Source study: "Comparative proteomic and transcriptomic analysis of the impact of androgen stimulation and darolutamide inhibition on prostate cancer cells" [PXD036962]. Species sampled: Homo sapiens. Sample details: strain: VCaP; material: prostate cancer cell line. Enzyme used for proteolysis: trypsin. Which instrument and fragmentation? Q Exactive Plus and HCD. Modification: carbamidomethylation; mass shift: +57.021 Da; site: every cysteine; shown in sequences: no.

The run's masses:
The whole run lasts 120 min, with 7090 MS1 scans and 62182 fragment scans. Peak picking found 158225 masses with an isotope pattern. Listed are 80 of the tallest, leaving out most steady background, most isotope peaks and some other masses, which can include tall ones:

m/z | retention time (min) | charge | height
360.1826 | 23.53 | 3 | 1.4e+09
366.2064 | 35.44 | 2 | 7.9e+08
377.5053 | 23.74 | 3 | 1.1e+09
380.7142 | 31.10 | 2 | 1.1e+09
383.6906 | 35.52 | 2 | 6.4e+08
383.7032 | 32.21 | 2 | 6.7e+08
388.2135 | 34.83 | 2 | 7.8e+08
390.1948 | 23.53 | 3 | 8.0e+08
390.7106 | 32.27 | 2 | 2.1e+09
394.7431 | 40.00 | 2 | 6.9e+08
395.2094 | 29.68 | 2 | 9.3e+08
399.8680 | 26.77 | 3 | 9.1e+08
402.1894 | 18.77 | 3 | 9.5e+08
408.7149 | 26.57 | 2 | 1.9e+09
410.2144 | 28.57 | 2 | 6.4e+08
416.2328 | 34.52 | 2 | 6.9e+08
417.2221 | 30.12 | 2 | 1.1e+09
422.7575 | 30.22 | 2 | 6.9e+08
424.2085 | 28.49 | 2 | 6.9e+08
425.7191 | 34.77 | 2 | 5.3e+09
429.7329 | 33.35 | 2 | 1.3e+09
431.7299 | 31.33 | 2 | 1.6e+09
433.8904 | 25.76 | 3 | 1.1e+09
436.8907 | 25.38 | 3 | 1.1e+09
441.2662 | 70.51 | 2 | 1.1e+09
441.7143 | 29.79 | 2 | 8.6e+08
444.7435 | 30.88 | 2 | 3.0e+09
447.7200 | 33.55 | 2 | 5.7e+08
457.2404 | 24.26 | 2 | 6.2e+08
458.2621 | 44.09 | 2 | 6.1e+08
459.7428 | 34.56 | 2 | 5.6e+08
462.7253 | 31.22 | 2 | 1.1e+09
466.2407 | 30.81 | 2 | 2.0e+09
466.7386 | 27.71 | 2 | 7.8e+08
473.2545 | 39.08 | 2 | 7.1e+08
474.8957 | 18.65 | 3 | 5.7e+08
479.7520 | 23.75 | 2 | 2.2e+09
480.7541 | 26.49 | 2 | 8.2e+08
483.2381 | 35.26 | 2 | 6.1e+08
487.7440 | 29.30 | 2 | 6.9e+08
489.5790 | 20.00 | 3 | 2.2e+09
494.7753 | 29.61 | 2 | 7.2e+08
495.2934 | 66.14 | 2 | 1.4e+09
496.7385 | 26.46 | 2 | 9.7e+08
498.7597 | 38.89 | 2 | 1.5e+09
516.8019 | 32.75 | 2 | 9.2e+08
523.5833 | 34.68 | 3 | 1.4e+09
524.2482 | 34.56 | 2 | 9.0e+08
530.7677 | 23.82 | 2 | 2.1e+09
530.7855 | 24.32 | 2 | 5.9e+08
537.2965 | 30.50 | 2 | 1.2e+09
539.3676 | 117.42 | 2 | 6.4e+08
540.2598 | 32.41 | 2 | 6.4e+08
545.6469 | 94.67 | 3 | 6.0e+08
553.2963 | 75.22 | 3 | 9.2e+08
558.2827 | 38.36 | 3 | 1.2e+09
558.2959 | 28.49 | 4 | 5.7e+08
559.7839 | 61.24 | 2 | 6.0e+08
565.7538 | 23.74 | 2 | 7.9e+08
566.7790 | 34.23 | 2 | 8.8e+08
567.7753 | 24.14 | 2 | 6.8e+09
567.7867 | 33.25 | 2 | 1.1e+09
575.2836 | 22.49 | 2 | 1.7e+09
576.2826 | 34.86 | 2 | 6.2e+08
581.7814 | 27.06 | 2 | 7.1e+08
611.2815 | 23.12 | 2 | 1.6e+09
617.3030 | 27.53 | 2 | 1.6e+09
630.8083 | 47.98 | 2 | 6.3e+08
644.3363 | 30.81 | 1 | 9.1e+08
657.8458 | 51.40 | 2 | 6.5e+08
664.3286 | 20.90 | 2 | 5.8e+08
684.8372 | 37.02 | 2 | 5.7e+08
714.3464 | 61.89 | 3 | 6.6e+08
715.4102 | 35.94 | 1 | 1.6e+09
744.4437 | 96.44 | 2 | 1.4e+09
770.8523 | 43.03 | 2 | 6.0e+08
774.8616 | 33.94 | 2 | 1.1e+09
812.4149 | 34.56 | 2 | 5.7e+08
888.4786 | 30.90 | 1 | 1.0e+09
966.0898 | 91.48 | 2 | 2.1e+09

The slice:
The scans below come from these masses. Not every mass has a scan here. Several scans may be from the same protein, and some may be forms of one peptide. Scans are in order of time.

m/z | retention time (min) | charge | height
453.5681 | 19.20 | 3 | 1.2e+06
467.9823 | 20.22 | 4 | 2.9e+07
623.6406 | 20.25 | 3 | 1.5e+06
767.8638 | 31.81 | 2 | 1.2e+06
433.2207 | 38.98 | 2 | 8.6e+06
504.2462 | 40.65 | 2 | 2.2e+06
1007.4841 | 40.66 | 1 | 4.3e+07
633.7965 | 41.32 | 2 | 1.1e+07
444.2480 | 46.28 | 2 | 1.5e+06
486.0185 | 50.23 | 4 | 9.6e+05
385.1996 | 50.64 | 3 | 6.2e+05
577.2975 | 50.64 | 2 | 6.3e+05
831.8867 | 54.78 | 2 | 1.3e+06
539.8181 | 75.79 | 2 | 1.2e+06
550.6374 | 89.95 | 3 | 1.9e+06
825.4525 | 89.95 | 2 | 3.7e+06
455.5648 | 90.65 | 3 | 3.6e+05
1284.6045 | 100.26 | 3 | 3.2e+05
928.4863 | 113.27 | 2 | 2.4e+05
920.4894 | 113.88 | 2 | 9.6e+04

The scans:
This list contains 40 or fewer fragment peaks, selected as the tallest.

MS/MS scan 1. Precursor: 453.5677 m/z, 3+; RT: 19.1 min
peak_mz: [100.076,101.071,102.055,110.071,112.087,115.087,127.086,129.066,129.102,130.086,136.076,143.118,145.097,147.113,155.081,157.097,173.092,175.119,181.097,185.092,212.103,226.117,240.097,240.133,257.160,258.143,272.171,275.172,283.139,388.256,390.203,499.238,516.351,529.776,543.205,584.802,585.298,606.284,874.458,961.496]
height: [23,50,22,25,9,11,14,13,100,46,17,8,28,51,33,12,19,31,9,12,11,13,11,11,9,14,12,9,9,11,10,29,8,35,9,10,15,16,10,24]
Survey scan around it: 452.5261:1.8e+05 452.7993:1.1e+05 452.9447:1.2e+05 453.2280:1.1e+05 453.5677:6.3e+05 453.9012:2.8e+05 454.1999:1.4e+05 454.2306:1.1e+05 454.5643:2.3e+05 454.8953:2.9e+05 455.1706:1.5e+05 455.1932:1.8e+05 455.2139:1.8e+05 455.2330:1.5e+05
Annotated peaks:
147.11  y1 +K
275.17  y2 +Q
388.26  y3 +L
516.35  y4 +K
874.46  y7 +END
961.50  y8 +S
529.78  y9++ +P
173.09  b2 +AT
129.10  y1-H2O
130.09  y1-NH3
257.16  y2-H2O
258.14  y2-NH3
584.80  y10-H2O++
585.30  y10-NH3++
155.08  b2-H2O
283.14  b3-H2O
145.10  a2
543.21  internal PSEND
101.07  imm(Q)
102.06  imm(E)
Possible peptides:
1. ATQPSENDKLQK - 99%
Source protein: A-kinase anchor protein 9 (AKAP9, Q99996)

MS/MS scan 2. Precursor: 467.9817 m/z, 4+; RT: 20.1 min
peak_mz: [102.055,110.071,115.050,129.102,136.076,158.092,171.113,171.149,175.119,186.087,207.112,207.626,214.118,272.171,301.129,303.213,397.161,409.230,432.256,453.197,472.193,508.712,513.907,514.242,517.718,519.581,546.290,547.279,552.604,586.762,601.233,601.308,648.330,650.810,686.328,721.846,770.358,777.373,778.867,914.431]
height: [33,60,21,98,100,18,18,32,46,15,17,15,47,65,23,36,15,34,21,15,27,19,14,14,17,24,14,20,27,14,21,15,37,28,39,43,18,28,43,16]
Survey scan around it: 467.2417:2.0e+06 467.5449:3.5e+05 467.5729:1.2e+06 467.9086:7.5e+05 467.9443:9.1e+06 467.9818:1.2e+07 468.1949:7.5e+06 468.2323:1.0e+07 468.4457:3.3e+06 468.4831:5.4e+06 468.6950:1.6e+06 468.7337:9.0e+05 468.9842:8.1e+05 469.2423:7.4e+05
Annotated peaks:
175.12  y1 +R
303.21  y2 +K
432.26  y3 +E
547.28  y4 +D
648.33  y5 +T
777.37  y6 +E
914.43  y7 +H
586.76  y9++ +EE
650.81  y10++ +K
686.33  y11++ +A
721.85  y12++ +A
778.87  y13++ +N
519.58  y13+++
552.60  y14+++ +V
115.05  b2 +GG
214.12  b3 +V
158.09  y1-NH3
207.63  y3-H2O++
770.36  y13-NH3++
186.09  internal NA
102.06  imm(E)
110.07  imm(H)
Possible peptides:
1. GGVVNAAKEEHETDEKR - 99%
Source protein: U2 snRNP-associated SURP motif-containing protein (U2SURP, O15042)
Further peaks fit a co-eluting peptide: HYNGEAYEDDEHHPR (4+, m/z 467.94): y2 272.17, b2 301.13, y3 409.23, b4 472.19, y4 546.29, b5 601.23

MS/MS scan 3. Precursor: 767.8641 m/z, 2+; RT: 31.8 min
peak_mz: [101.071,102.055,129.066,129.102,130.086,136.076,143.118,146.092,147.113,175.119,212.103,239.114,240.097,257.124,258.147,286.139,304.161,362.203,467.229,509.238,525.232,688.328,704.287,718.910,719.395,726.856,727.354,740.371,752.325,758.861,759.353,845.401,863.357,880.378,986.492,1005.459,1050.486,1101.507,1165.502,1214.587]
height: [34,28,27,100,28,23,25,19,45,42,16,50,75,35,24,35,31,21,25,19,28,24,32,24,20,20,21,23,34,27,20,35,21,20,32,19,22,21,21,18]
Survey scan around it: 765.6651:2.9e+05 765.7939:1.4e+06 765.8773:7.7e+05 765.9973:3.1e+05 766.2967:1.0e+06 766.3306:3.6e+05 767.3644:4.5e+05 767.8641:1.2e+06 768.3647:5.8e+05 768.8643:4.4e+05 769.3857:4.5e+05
Annotated peaks:
147.11  y1 +K
362.20  y3 +SQ
509.24  y4 +M[Oxidation]
752.33  y6 +NE
880.38  y7 +Q
1050.49  y9 +GL
1165.50  y10 +D
257.12  b2 +QQ
129.10  y1-H2O
130.09  y1-NH3
258.15  y2-NH3
688.33  y6-CH4SO
863.36  y7-NH3
986.49  y9-CH4SO
239.11  b2-H2O
240.10  b2-NH3
467.23  b4-H2O
525.23  b5-NH3
101.07  a1
758.86  prec-H2O++
759.35  prec-NH3++
286.14  internal IDG
102.06  imm(E)
Possible peptides:
1. QQIDGLQNEM[Oxidation]SQK - 99%
Source protein: A-kinase anchor protein 9 (AKAP9, Q99996)

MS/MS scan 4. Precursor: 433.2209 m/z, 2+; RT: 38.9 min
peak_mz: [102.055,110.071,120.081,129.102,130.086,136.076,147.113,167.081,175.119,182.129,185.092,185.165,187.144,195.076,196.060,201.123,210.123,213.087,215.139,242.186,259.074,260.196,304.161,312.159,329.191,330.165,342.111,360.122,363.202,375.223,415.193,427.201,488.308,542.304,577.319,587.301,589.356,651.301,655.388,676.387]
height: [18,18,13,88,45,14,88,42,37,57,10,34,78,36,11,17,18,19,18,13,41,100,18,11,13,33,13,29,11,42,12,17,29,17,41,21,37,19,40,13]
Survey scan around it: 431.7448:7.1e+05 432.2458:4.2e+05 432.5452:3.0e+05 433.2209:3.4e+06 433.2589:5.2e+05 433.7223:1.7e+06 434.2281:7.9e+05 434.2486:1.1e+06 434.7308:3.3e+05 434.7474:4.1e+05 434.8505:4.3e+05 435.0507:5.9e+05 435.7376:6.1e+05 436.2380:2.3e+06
Annotated peaks:
147.11  y1 +K
260.20  y2 +L
375.22  y3 +D
488.31  y4 +L
589.36  y5 +T
129.10  y1-H2O
130.09  y1-NH3
242.19  y2-H2O
213.09  b2-CH4SO
259.07  b2-H2O
360.12  b3-H2O
102.06  a1
330.17  internal TLD
Possible peptides:
1. EM[Oxidation]TLDLK - 90%
2. TLEDM[Oxidation]LK - 5%

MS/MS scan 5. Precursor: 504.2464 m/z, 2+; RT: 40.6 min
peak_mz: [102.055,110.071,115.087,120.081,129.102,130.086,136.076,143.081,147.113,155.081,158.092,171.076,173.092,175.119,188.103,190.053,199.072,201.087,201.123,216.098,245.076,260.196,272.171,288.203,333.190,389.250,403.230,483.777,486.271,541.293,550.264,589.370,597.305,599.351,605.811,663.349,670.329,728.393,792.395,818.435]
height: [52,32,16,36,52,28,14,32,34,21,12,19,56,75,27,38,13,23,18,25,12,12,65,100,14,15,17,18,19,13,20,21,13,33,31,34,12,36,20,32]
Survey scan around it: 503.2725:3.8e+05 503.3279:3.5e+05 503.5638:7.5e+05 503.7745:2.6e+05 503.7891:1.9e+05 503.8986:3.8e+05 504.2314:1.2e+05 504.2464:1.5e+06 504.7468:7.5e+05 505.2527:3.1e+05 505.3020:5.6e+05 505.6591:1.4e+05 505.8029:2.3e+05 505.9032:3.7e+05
Annotated peaks:
175.12  y1 +R
288.20  y2 +L
403.23  y3 +D
550.26  y4 +M[Oxidation]
663.35  y5 +L
792.40  y6 +E
216.10  b2 +NT
158.09  y1-NH3
599.35  y5-CH4SO
728.39  y6-CH4SO
199.07  b2-NH3
188.10  a2
102.06  imm(E)
Possible peptides:
1. NTELM[Oxidation]DLR - 99%
Source protein: A-kinase anchor protein 9 (AKAP9, Q99996)

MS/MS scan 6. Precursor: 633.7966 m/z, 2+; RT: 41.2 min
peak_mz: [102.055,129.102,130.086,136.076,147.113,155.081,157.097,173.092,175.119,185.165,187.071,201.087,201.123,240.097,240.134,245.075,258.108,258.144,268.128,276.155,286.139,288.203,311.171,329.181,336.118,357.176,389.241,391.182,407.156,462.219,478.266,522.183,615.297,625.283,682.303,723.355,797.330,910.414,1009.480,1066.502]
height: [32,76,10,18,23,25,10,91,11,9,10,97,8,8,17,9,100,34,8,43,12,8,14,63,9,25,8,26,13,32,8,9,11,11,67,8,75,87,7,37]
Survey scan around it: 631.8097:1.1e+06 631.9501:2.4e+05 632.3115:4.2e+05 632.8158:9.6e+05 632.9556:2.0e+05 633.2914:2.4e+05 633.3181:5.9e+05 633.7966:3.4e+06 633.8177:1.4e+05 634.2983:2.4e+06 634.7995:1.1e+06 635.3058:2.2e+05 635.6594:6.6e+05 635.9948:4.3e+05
Annotated peaks:
147.11  y1 +K
276.16  y2 +E
391.18  y3 +D
462.22  y4 +A
625.28  y5 +Y
682.30  y6 +G
797.33  y7 +D
910.41  y8 +I
1009.48  y9 +V
1066.50  y10 +G
201.09  b2 +AE
258.11  b3 +G
357.18  b4 +V
129.10  y1-H2O
130.09  y1-NH3
258.14  y2-H2O
240.10  b3-H2O
173.09  a2
329.18  a4
157.10  internal GV
187.07  internal EG
245.08  internal DE
268.13  internal EGV-H2O
286.14  internal EGV
336.12  internal DGY
407.16  internal DGYA
102.06  imm(E)
136.08  imm(Y)
Possible peptides:
1. AEGVIDGYADEK - 99%
Source protein: A-kinase anchor protein 9 (AKAP9, Q99996)

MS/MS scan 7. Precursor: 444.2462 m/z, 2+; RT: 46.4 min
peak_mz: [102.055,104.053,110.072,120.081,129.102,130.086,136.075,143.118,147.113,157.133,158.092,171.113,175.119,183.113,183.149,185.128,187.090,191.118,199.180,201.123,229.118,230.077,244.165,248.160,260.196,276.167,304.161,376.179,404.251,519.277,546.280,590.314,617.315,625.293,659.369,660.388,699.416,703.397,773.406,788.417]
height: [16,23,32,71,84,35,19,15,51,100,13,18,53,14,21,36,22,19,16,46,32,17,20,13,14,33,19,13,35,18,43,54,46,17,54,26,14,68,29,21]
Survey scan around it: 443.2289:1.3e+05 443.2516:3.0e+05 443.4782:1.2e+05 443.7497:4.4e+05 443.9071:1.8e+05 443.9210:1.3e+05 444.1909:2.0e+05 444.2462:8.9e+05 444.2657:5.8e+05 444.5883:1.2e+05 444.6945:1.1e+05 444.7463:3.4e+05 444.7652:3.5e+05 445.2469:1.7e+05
Annotated peaks:
175.12  y1 +R
304.16  y2 +E
659.37  y5 +LLE
788.42  y6 +E
229.12  b2 +VE
158.09  y1-NH3
201.12  a2
102.06  imm(E)
Possible peptides:
1. VELLEER - 95%
Source protein: Nitric oxide synthase 1 (NOS1, P29475)
Further peaks fit a co-eluting peptide: ALIADSGLK (2+, m/z 444.26): y1 147.11, b2 185.13, y2 260.20, y4 404.25, y5 519.28, y6 590.31, y7 703.40

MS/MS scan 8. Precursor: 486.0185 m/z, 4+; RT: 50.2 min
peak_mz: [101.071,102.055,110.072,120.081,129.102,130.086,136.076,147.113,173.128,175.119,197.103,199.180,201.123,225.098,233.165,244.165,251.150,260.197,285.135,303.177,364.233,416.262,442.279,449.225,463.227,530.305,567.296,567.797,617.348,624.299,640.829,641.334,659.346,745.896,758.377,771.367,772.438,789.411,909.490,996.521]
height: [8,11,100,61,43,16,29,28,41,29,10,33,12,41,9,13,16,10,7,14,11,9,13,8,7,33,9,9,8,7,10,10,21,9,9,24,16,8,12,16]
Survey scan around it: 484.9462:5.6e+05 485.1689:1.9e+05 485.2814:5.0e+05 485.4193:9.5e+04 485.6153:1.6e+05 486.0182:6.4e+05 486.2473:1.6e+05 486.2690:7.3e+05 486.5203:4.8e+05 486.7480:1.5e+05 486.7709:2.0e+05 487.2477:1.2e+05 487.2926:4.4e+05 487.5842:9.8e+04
Annotated peaks:
175.12  y1 +R
303.18  y2 +Q
416.26  y3 +L
530.31  y4 +N
659.35  y5 +E
772.44  y6 +L
909.49  y7 +H
996.52  y8 +S
567.30  y9++ +H
640.83  y10++ +F
745.90  y12++ +PL
789.41  y13++ +S
364.23  b3 +LLH
641.33  y5-H2O
199.18  a2
197.10  internal HS-CO
225.10  internal HS
251.15  internal LH
285.14  internal FH
101.07  imm(Q)
102.06  imm(E)
110.07  imm(H)
120.08  imm(F)
567.80  y9++ 13C
Possible peptides:
1. LLHSPLFHSHLENLQR - 99%
Source protein: Beta-1,3-N-acetylglucosaminyltransferase radical fringe (RFNG, Q9Y644)

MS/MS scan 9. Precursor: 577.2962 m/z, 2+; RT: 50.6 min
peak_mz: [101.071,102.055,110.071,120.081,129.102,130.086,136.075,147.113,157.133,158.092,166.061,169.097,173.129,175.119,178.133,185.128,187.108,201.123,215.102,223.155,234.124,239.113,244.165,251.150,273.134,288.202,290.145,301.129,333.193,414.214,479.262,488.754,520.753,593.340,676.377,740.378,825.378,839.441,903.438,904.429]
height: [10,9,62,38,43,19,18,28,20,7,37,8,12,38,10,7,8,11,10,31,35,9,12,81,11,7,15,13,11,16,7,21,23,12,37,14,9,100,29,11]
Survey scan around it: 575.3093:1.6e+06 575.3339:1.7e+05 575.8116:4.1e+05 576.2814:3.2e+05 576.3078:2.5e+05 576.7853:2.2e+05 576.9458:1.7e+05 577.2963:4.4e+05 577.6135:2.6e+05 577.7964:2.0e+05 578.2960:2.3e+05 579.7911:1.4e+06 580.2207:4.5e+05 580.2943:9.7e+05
Annotated peaks:
175.12  y1 +R
288.20  y2 +L
593.34  y5 +FSA
740.38  y6 +M[Oxidation]
903.44  y7 +Y
520.75  y8++ +H
251.15  b2 +LH
414.21  b3 +Y
158.09  y1-NH3
676.38  y6-CH4SO
839.44  y7-CH4SO
488.75  y8-CH4SO++
223.16  a2
157.13  internal AL-CO
185.13  internal AL
273.13  internal HY-CO
301.13  internal HY
110.07  imm(H)
120.08  imm(F)
136.08  imm(Y)
Possible peptides:
1. LHYM[Oxidation]FSALR - 99%
Source protein: WASH complex subunit 4 (WASHC4, Q2M389)

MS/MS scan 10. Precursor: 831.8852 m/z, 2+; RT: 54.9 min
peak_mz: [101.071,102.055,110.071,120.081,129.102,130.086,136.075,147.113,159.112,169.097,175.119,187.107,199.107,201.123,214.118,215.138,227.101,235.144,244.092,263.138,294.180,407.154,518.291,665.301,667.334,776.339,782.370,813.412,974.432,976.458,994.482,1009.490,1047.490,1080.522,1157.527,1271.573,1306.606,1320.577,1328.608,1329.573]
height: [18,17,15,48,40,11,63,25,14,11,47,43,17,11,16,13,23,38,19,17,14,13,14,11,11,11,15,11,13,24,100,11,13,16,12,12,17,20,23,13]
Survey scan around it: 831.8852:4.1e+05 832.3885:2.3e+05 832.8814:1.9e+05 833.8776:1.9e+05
Annotated peaks:
175.12  y1 +R
518.29  y4 +LTE
994.48  y8
1157.53  y9 +Y
1271.57  y10 +N
263.14  b2 +VY
976.46  y8-H2O
235.14  a2
407.15  internal YEN
102.06  imm(E)
136.08  imm(Y)
Possible peptides:
1. VYENYPTYDLTER - 90%
Source protein: Protein DEK (DEK, P35659)

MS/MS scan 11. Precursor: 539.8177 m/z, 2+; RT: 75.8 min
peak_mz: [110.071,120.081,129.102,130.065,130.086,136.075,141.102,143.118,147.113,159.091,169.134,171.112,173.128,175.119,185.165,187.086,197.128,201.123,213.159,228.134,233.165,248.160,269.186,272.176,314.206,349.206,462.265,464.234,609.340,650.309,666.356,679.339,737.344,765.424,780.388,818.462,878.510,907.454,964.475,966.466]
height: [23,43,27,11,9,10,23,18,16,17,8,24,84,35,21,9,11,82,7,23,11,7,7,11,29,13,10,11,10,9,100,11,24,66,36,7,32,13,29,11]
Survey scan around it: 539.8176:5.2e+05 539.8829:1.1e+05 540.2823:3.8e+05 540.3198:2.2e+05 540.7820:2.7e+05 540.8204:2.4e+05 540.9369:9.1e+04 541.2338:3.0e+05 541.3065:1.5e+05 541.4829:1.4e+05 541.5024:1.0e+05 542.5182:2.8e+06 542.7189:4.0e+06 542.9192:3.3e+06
Annotated peaks:
175.12  y1 +R
462.27  y4 +SLS
609.34  y5 +F
666.36  y6 +G
765.42  y7 +V
878.51  y8 +L
201.12  b2 +SL
314.21  b3 +L
173.13  a2
185.17  internal LV-CO
213.16  internal LV
120.08  imm(F)
Possible peptides:
1. SLLVGFSLSR - 99%
Source protein: Protein GPR108 (GPR108, Q9NPR9)

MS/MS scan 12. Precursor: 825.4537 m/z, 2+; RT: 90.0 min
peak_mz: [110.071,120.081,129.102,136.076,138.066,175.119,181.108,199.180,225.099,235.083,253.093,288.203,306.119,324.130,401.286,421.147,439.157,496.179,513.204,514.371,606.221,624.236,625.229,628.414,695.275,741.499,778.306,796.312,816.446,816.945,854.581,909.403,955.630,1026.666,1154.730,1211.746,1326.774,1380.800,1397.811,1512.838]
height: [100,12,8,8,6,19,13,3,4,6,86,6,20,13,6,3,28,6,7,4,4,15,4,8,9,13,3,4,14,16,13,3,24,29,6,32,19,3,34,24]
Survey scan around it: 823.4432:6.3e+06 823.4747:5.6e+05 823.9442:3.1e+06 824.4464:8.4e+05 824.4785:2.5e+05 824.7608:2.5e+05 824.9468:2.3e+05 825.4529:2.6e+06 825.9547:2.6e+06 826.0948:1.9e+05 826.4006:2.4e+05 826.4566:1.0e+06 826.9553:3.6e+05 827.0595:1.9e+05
Annotated peaks:
175.12  y1 +R
288.20  y2 +L
401.29  y3 +L
514.37  y4 +L
628.41  y5 +N
741.50  y6 +L
854.58  y7 +L
955.63  y8 +T
1026.67  y9 +A
1154.73  y10 +Q
1211.75  y11 +G
1326.77  y12 +D
1397.81  y13 +A
1512.84  y14 +D
253.09  b2 +HD
324.13  b3 +A
439.16  b4 +D
496.18  b5 +G
624.24  b6 +Q
695.28  b7 +A
909.40  b9 +TL
235.08  b2-H2O
306.12  b3-H2O
421.15  b4-H2O
606.22  b6-H2O
778.31  b8-H2O
225.10  a2
816.45  prec-H2O++
816.95  prec-NH3++
110.07  imm(H)
Possible peptides:
1. HDADGQATLLNLLLR - 99%
Source protein: 26S proteasome non-ATPase regulatory subunit 3 (PSMD3, O43242)

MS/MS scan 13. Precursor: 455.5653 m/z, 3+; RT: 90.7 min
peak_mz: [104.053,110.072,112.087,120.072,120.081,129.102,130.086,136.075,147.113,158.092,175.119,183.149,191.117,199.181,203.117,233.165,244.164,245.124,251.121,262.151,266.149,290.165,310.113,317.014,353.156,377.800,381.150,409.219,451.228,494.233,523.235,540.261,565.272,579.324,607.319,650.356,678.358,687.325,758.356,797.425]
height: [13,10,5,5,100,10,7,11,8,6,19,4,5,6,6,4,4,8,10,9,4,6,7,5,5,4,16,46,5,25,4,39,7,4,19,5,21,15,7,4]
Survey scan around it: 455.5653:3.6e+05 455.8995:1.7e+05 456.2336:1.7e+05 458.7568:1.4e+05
Annotated peaks:
175.12  y1 +R
262.15  y2 +S
409.22  y3 +F
540.26  y4 +M
687.33  y5 +F
758.36  y6 +A
310.11  b3 +N[Deamidated]GH
381.15  b4 +A
494.23  b5 +L
607.32  b6 +L
678.36  b7 +A
158.09  y1-NH3
245.12  y2-NH3
523.24  y4-NH3
353.16  a4
579.32  a6
104.05  imm(M)
110.07  imm(H)
112.09  imm(R-NH3)
120.08  imm(F)
Possible peptides:
1. N[Deamidated]GHALLAFMFSR - 98%
Source protein: Protein TANC1 (TANC1, Q9C0D5)

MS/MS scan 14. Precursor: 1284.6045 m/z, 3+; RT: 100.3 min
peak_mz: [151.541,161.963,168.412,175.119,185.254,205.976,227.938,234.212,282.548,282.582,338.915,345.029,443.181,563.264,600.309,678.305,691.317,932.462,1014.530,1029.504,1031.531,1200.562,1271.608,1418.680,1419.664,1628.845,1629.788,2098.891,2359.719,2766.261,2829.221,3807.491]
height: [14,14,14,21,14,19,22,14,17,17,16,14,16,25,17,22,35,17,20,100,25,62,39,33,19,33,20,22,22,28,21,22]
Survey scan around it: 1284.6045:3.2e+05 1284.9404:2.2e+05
Annotated peaks:
175.12  y1 +R
563.26  y4 +EQM
691.32  y5 +Q
932.46  y7 +QL
1029.50  y8 +P
1200.56  y10 +GN
1271.61  y11 +A
1418.68  y12 +F
1628.85  y14 +PL
678.31  b6
600.31  internal PLFAGN
Possible peptides:
1. SMMQSLSQNPDLAAQMM[Oxidation]LNNPLFAGNPQLQEQMR via the M+2 peak - 35%
2. SMMQSLSQNPDLAAQM[Oxidation]MLNNPLFAGNPQLQEQMR via the M+2 peak - 30%
3. SMM[Oxidation]QSLSQNPDLAAQMMLNNPLFAGNPQLQEQMR via the M+2 peak - 10%
4. SM[Oxidation]MQSLSQNPDLAAQMMLNNPLFAGNPQLQEQMR via the M+2 peak - 5%
Source protein: Ubiquilin-1 (UBQLN1, Q9UMX0)

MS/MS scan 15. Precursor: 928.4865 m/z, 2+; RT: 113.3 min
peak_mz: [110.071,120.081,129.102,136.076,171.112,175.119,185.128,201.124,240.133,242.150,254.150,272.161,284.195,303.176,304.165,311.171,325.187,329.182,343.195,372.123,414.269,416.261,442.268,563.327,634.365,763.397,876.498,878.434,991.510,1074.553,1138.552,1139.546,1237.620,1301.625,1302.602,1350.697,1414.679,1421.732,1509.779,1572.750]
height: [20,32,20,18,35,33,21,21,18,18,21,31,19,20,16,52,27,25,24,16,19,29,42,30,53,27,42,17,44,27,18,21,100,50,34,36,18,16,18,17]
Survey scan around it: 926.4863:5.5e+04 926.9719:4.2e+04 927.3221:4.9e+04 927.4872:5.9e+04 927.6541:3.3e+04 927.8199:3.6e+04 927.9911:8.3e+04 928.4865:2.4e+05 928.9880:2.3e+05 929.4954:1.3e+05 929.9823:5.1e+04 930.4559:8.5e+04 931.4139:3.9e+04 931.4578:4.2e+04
Annotated peaks:
175.12  y1 +R
303.18  y2 +Q
416.26  y3 +L
563.33  y4 +F
634.37  y5 +A
763.40  y6 +E
876.50  y7 +L
991.51  y8 +D
1138.55  y9 +M[Oxidation]
1301.63  y10 +Y
1414.68  y11 +I
1572.75  y13 +SA
171.11  b2 +VA
284.20  b3 +I
442.27  b5 +SA
1074.55  y9-CH4SO
1237.62  y10-CH4SO
1350.70  y11-CH4SO
1421.73  y12-CH4SO
414.27  a5
185.13  internal AI
201.12  internal IS
242.15  internal LQ
254.15  internal AIS-H2O
272.16  internal AIS
343.20  internal AISA
120.08  imm(F)
136.08  imm(Y)
1139.55  y9 13C
Possible peptides:
1. VAISAIYM[Oxidation]DLEAFLQR - 99%
Source protein: Exopolyphosphatase PRUNE1 (PRUNE1, Q86TP1)

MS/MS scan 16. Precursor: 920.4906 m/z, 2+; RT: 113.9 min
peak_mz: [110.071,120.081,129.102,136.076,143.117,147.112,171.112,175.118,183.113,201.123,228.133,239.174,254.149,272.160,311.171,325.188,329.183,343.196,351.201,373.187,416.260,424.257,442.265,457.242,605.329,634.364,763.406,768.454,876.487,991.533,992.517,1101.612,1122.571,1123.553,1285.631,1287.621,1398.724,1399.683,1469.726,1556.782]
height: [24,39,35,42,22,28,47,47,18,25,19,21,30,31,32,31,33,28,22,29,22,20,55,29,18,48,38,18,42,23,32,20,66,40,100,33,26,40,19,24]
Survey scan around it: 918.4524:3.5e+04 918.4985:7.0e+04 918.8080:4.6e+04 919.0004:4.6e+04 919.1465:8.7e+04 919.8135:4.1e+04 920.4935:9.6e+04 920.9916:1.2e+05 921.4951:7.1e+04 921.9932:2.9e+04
Relative to scan 15, this peptide measures about 15.99 Da lighter. Recurring here: that scan's b2, b5, y1, y3, y5, y6 and y7. Moved by the same mass: scan 15's y9 to 1122.57, y10 to 1285.63, y13 to 1556.78.
Annotated peaks:
175.12  y1 +R
416.26  y3 +LQ
634.36  y5 +AF
763.41  y6 +E
876.49  y7 +L
991.53  y8 +D
1122.57  y9 +M
1285.63  y10 +Y
1398.72  y11 +I
1469.73  y12 +A
1556.78  y13 +S
171.11  b2 +VA
442.27  b5 +ISA
424.26  b5-H2O
143.12  a2
183.11  internal IS-H2O
201.12  internal IS
254.15  internal AIS-H2O
272.16  internal AIS
343.20  internal AISA
120.08  imm(F)
136.08  imm(Y)
Possible peptides:
1. VAISAIYMDLEAFLQR - 99%
Source protein: Exopolyphosphatase PRUNE1 (PRUNE1, Q86TP1)

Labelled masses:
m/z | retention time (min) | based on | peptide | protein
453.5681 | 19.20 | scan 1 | ATQPSENDKLQK | AKAP9
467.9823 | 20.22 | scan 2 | GGVVNAAKEEHETDEKR | U2SURP
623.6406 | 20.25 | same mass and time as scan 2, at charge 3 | GGVVNAAKEEHETDEKR | U2SURP
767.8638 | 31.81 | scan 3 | QQIDGLQNEM[Oxidation]SQK | AKAP9
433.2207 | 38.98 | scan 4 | EM[Oxidation]TLDLK | -
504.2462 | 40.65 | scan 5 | NTELM[Oxidation]DLR | AKAP9
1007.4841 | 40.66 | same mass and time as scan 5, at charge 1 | NTELM[Oxidation]DLR | AKAP9
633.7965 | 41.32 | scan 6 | AEGVIDGYADEK | AKAP9
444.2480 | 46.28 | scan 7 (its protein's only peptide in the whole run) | VELLEER | NOS1 (rests on one peptide)
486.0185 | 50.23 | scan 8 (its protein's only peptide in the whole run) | LLHSPLFHSHLENLQR | RFNG (rests on one peptide)
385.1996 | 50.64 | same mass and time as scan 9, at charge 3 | LHYM[Oxidation]FSALR | WASHC4
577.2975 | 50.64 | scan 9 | LHYM[Oxidation]FSALR | WASHC4
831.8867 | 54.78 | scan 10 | VYENYPTYDLTER | DEK
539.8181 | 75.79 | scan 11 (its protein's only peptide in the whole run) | SLLVGFSLSR | GPR108 (rests on one peptide)
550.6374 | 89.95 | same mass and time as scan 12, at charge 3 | HDADGQATLLNLLLR | PSMD3
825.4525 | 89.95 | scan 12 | HDADGQATLLNLLLR | PSMD3
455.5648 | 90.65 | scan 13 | N[Deamidated]GHALLAFMFSR | TANC1
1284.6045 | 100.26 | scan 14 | SMMQSLSQNPDLAAQMM[Oxidation]LNNPLFAGNPQLQEQMR via the M+2 peak (site uncertain) | UBQLN1
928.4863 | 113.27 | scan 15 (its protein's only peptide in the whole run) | VAISAIYM[Oxidation]DLEAFLQR | PRUNE1 (rests on one peptide)
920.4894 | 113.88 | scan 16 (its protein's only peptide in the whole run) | VAISAIYMDLEAFLQR | PRUNE1 (rests on one peptide)

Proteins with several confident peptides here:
- Scans 1, 3, 5 and 6: 4 peptides of A-kinase anchor protein 9 (AKAP9, Q99996). These scans cover residues 665-677, 1086-1097, 1920-1931 and 2045-2052 of its 3907 residues.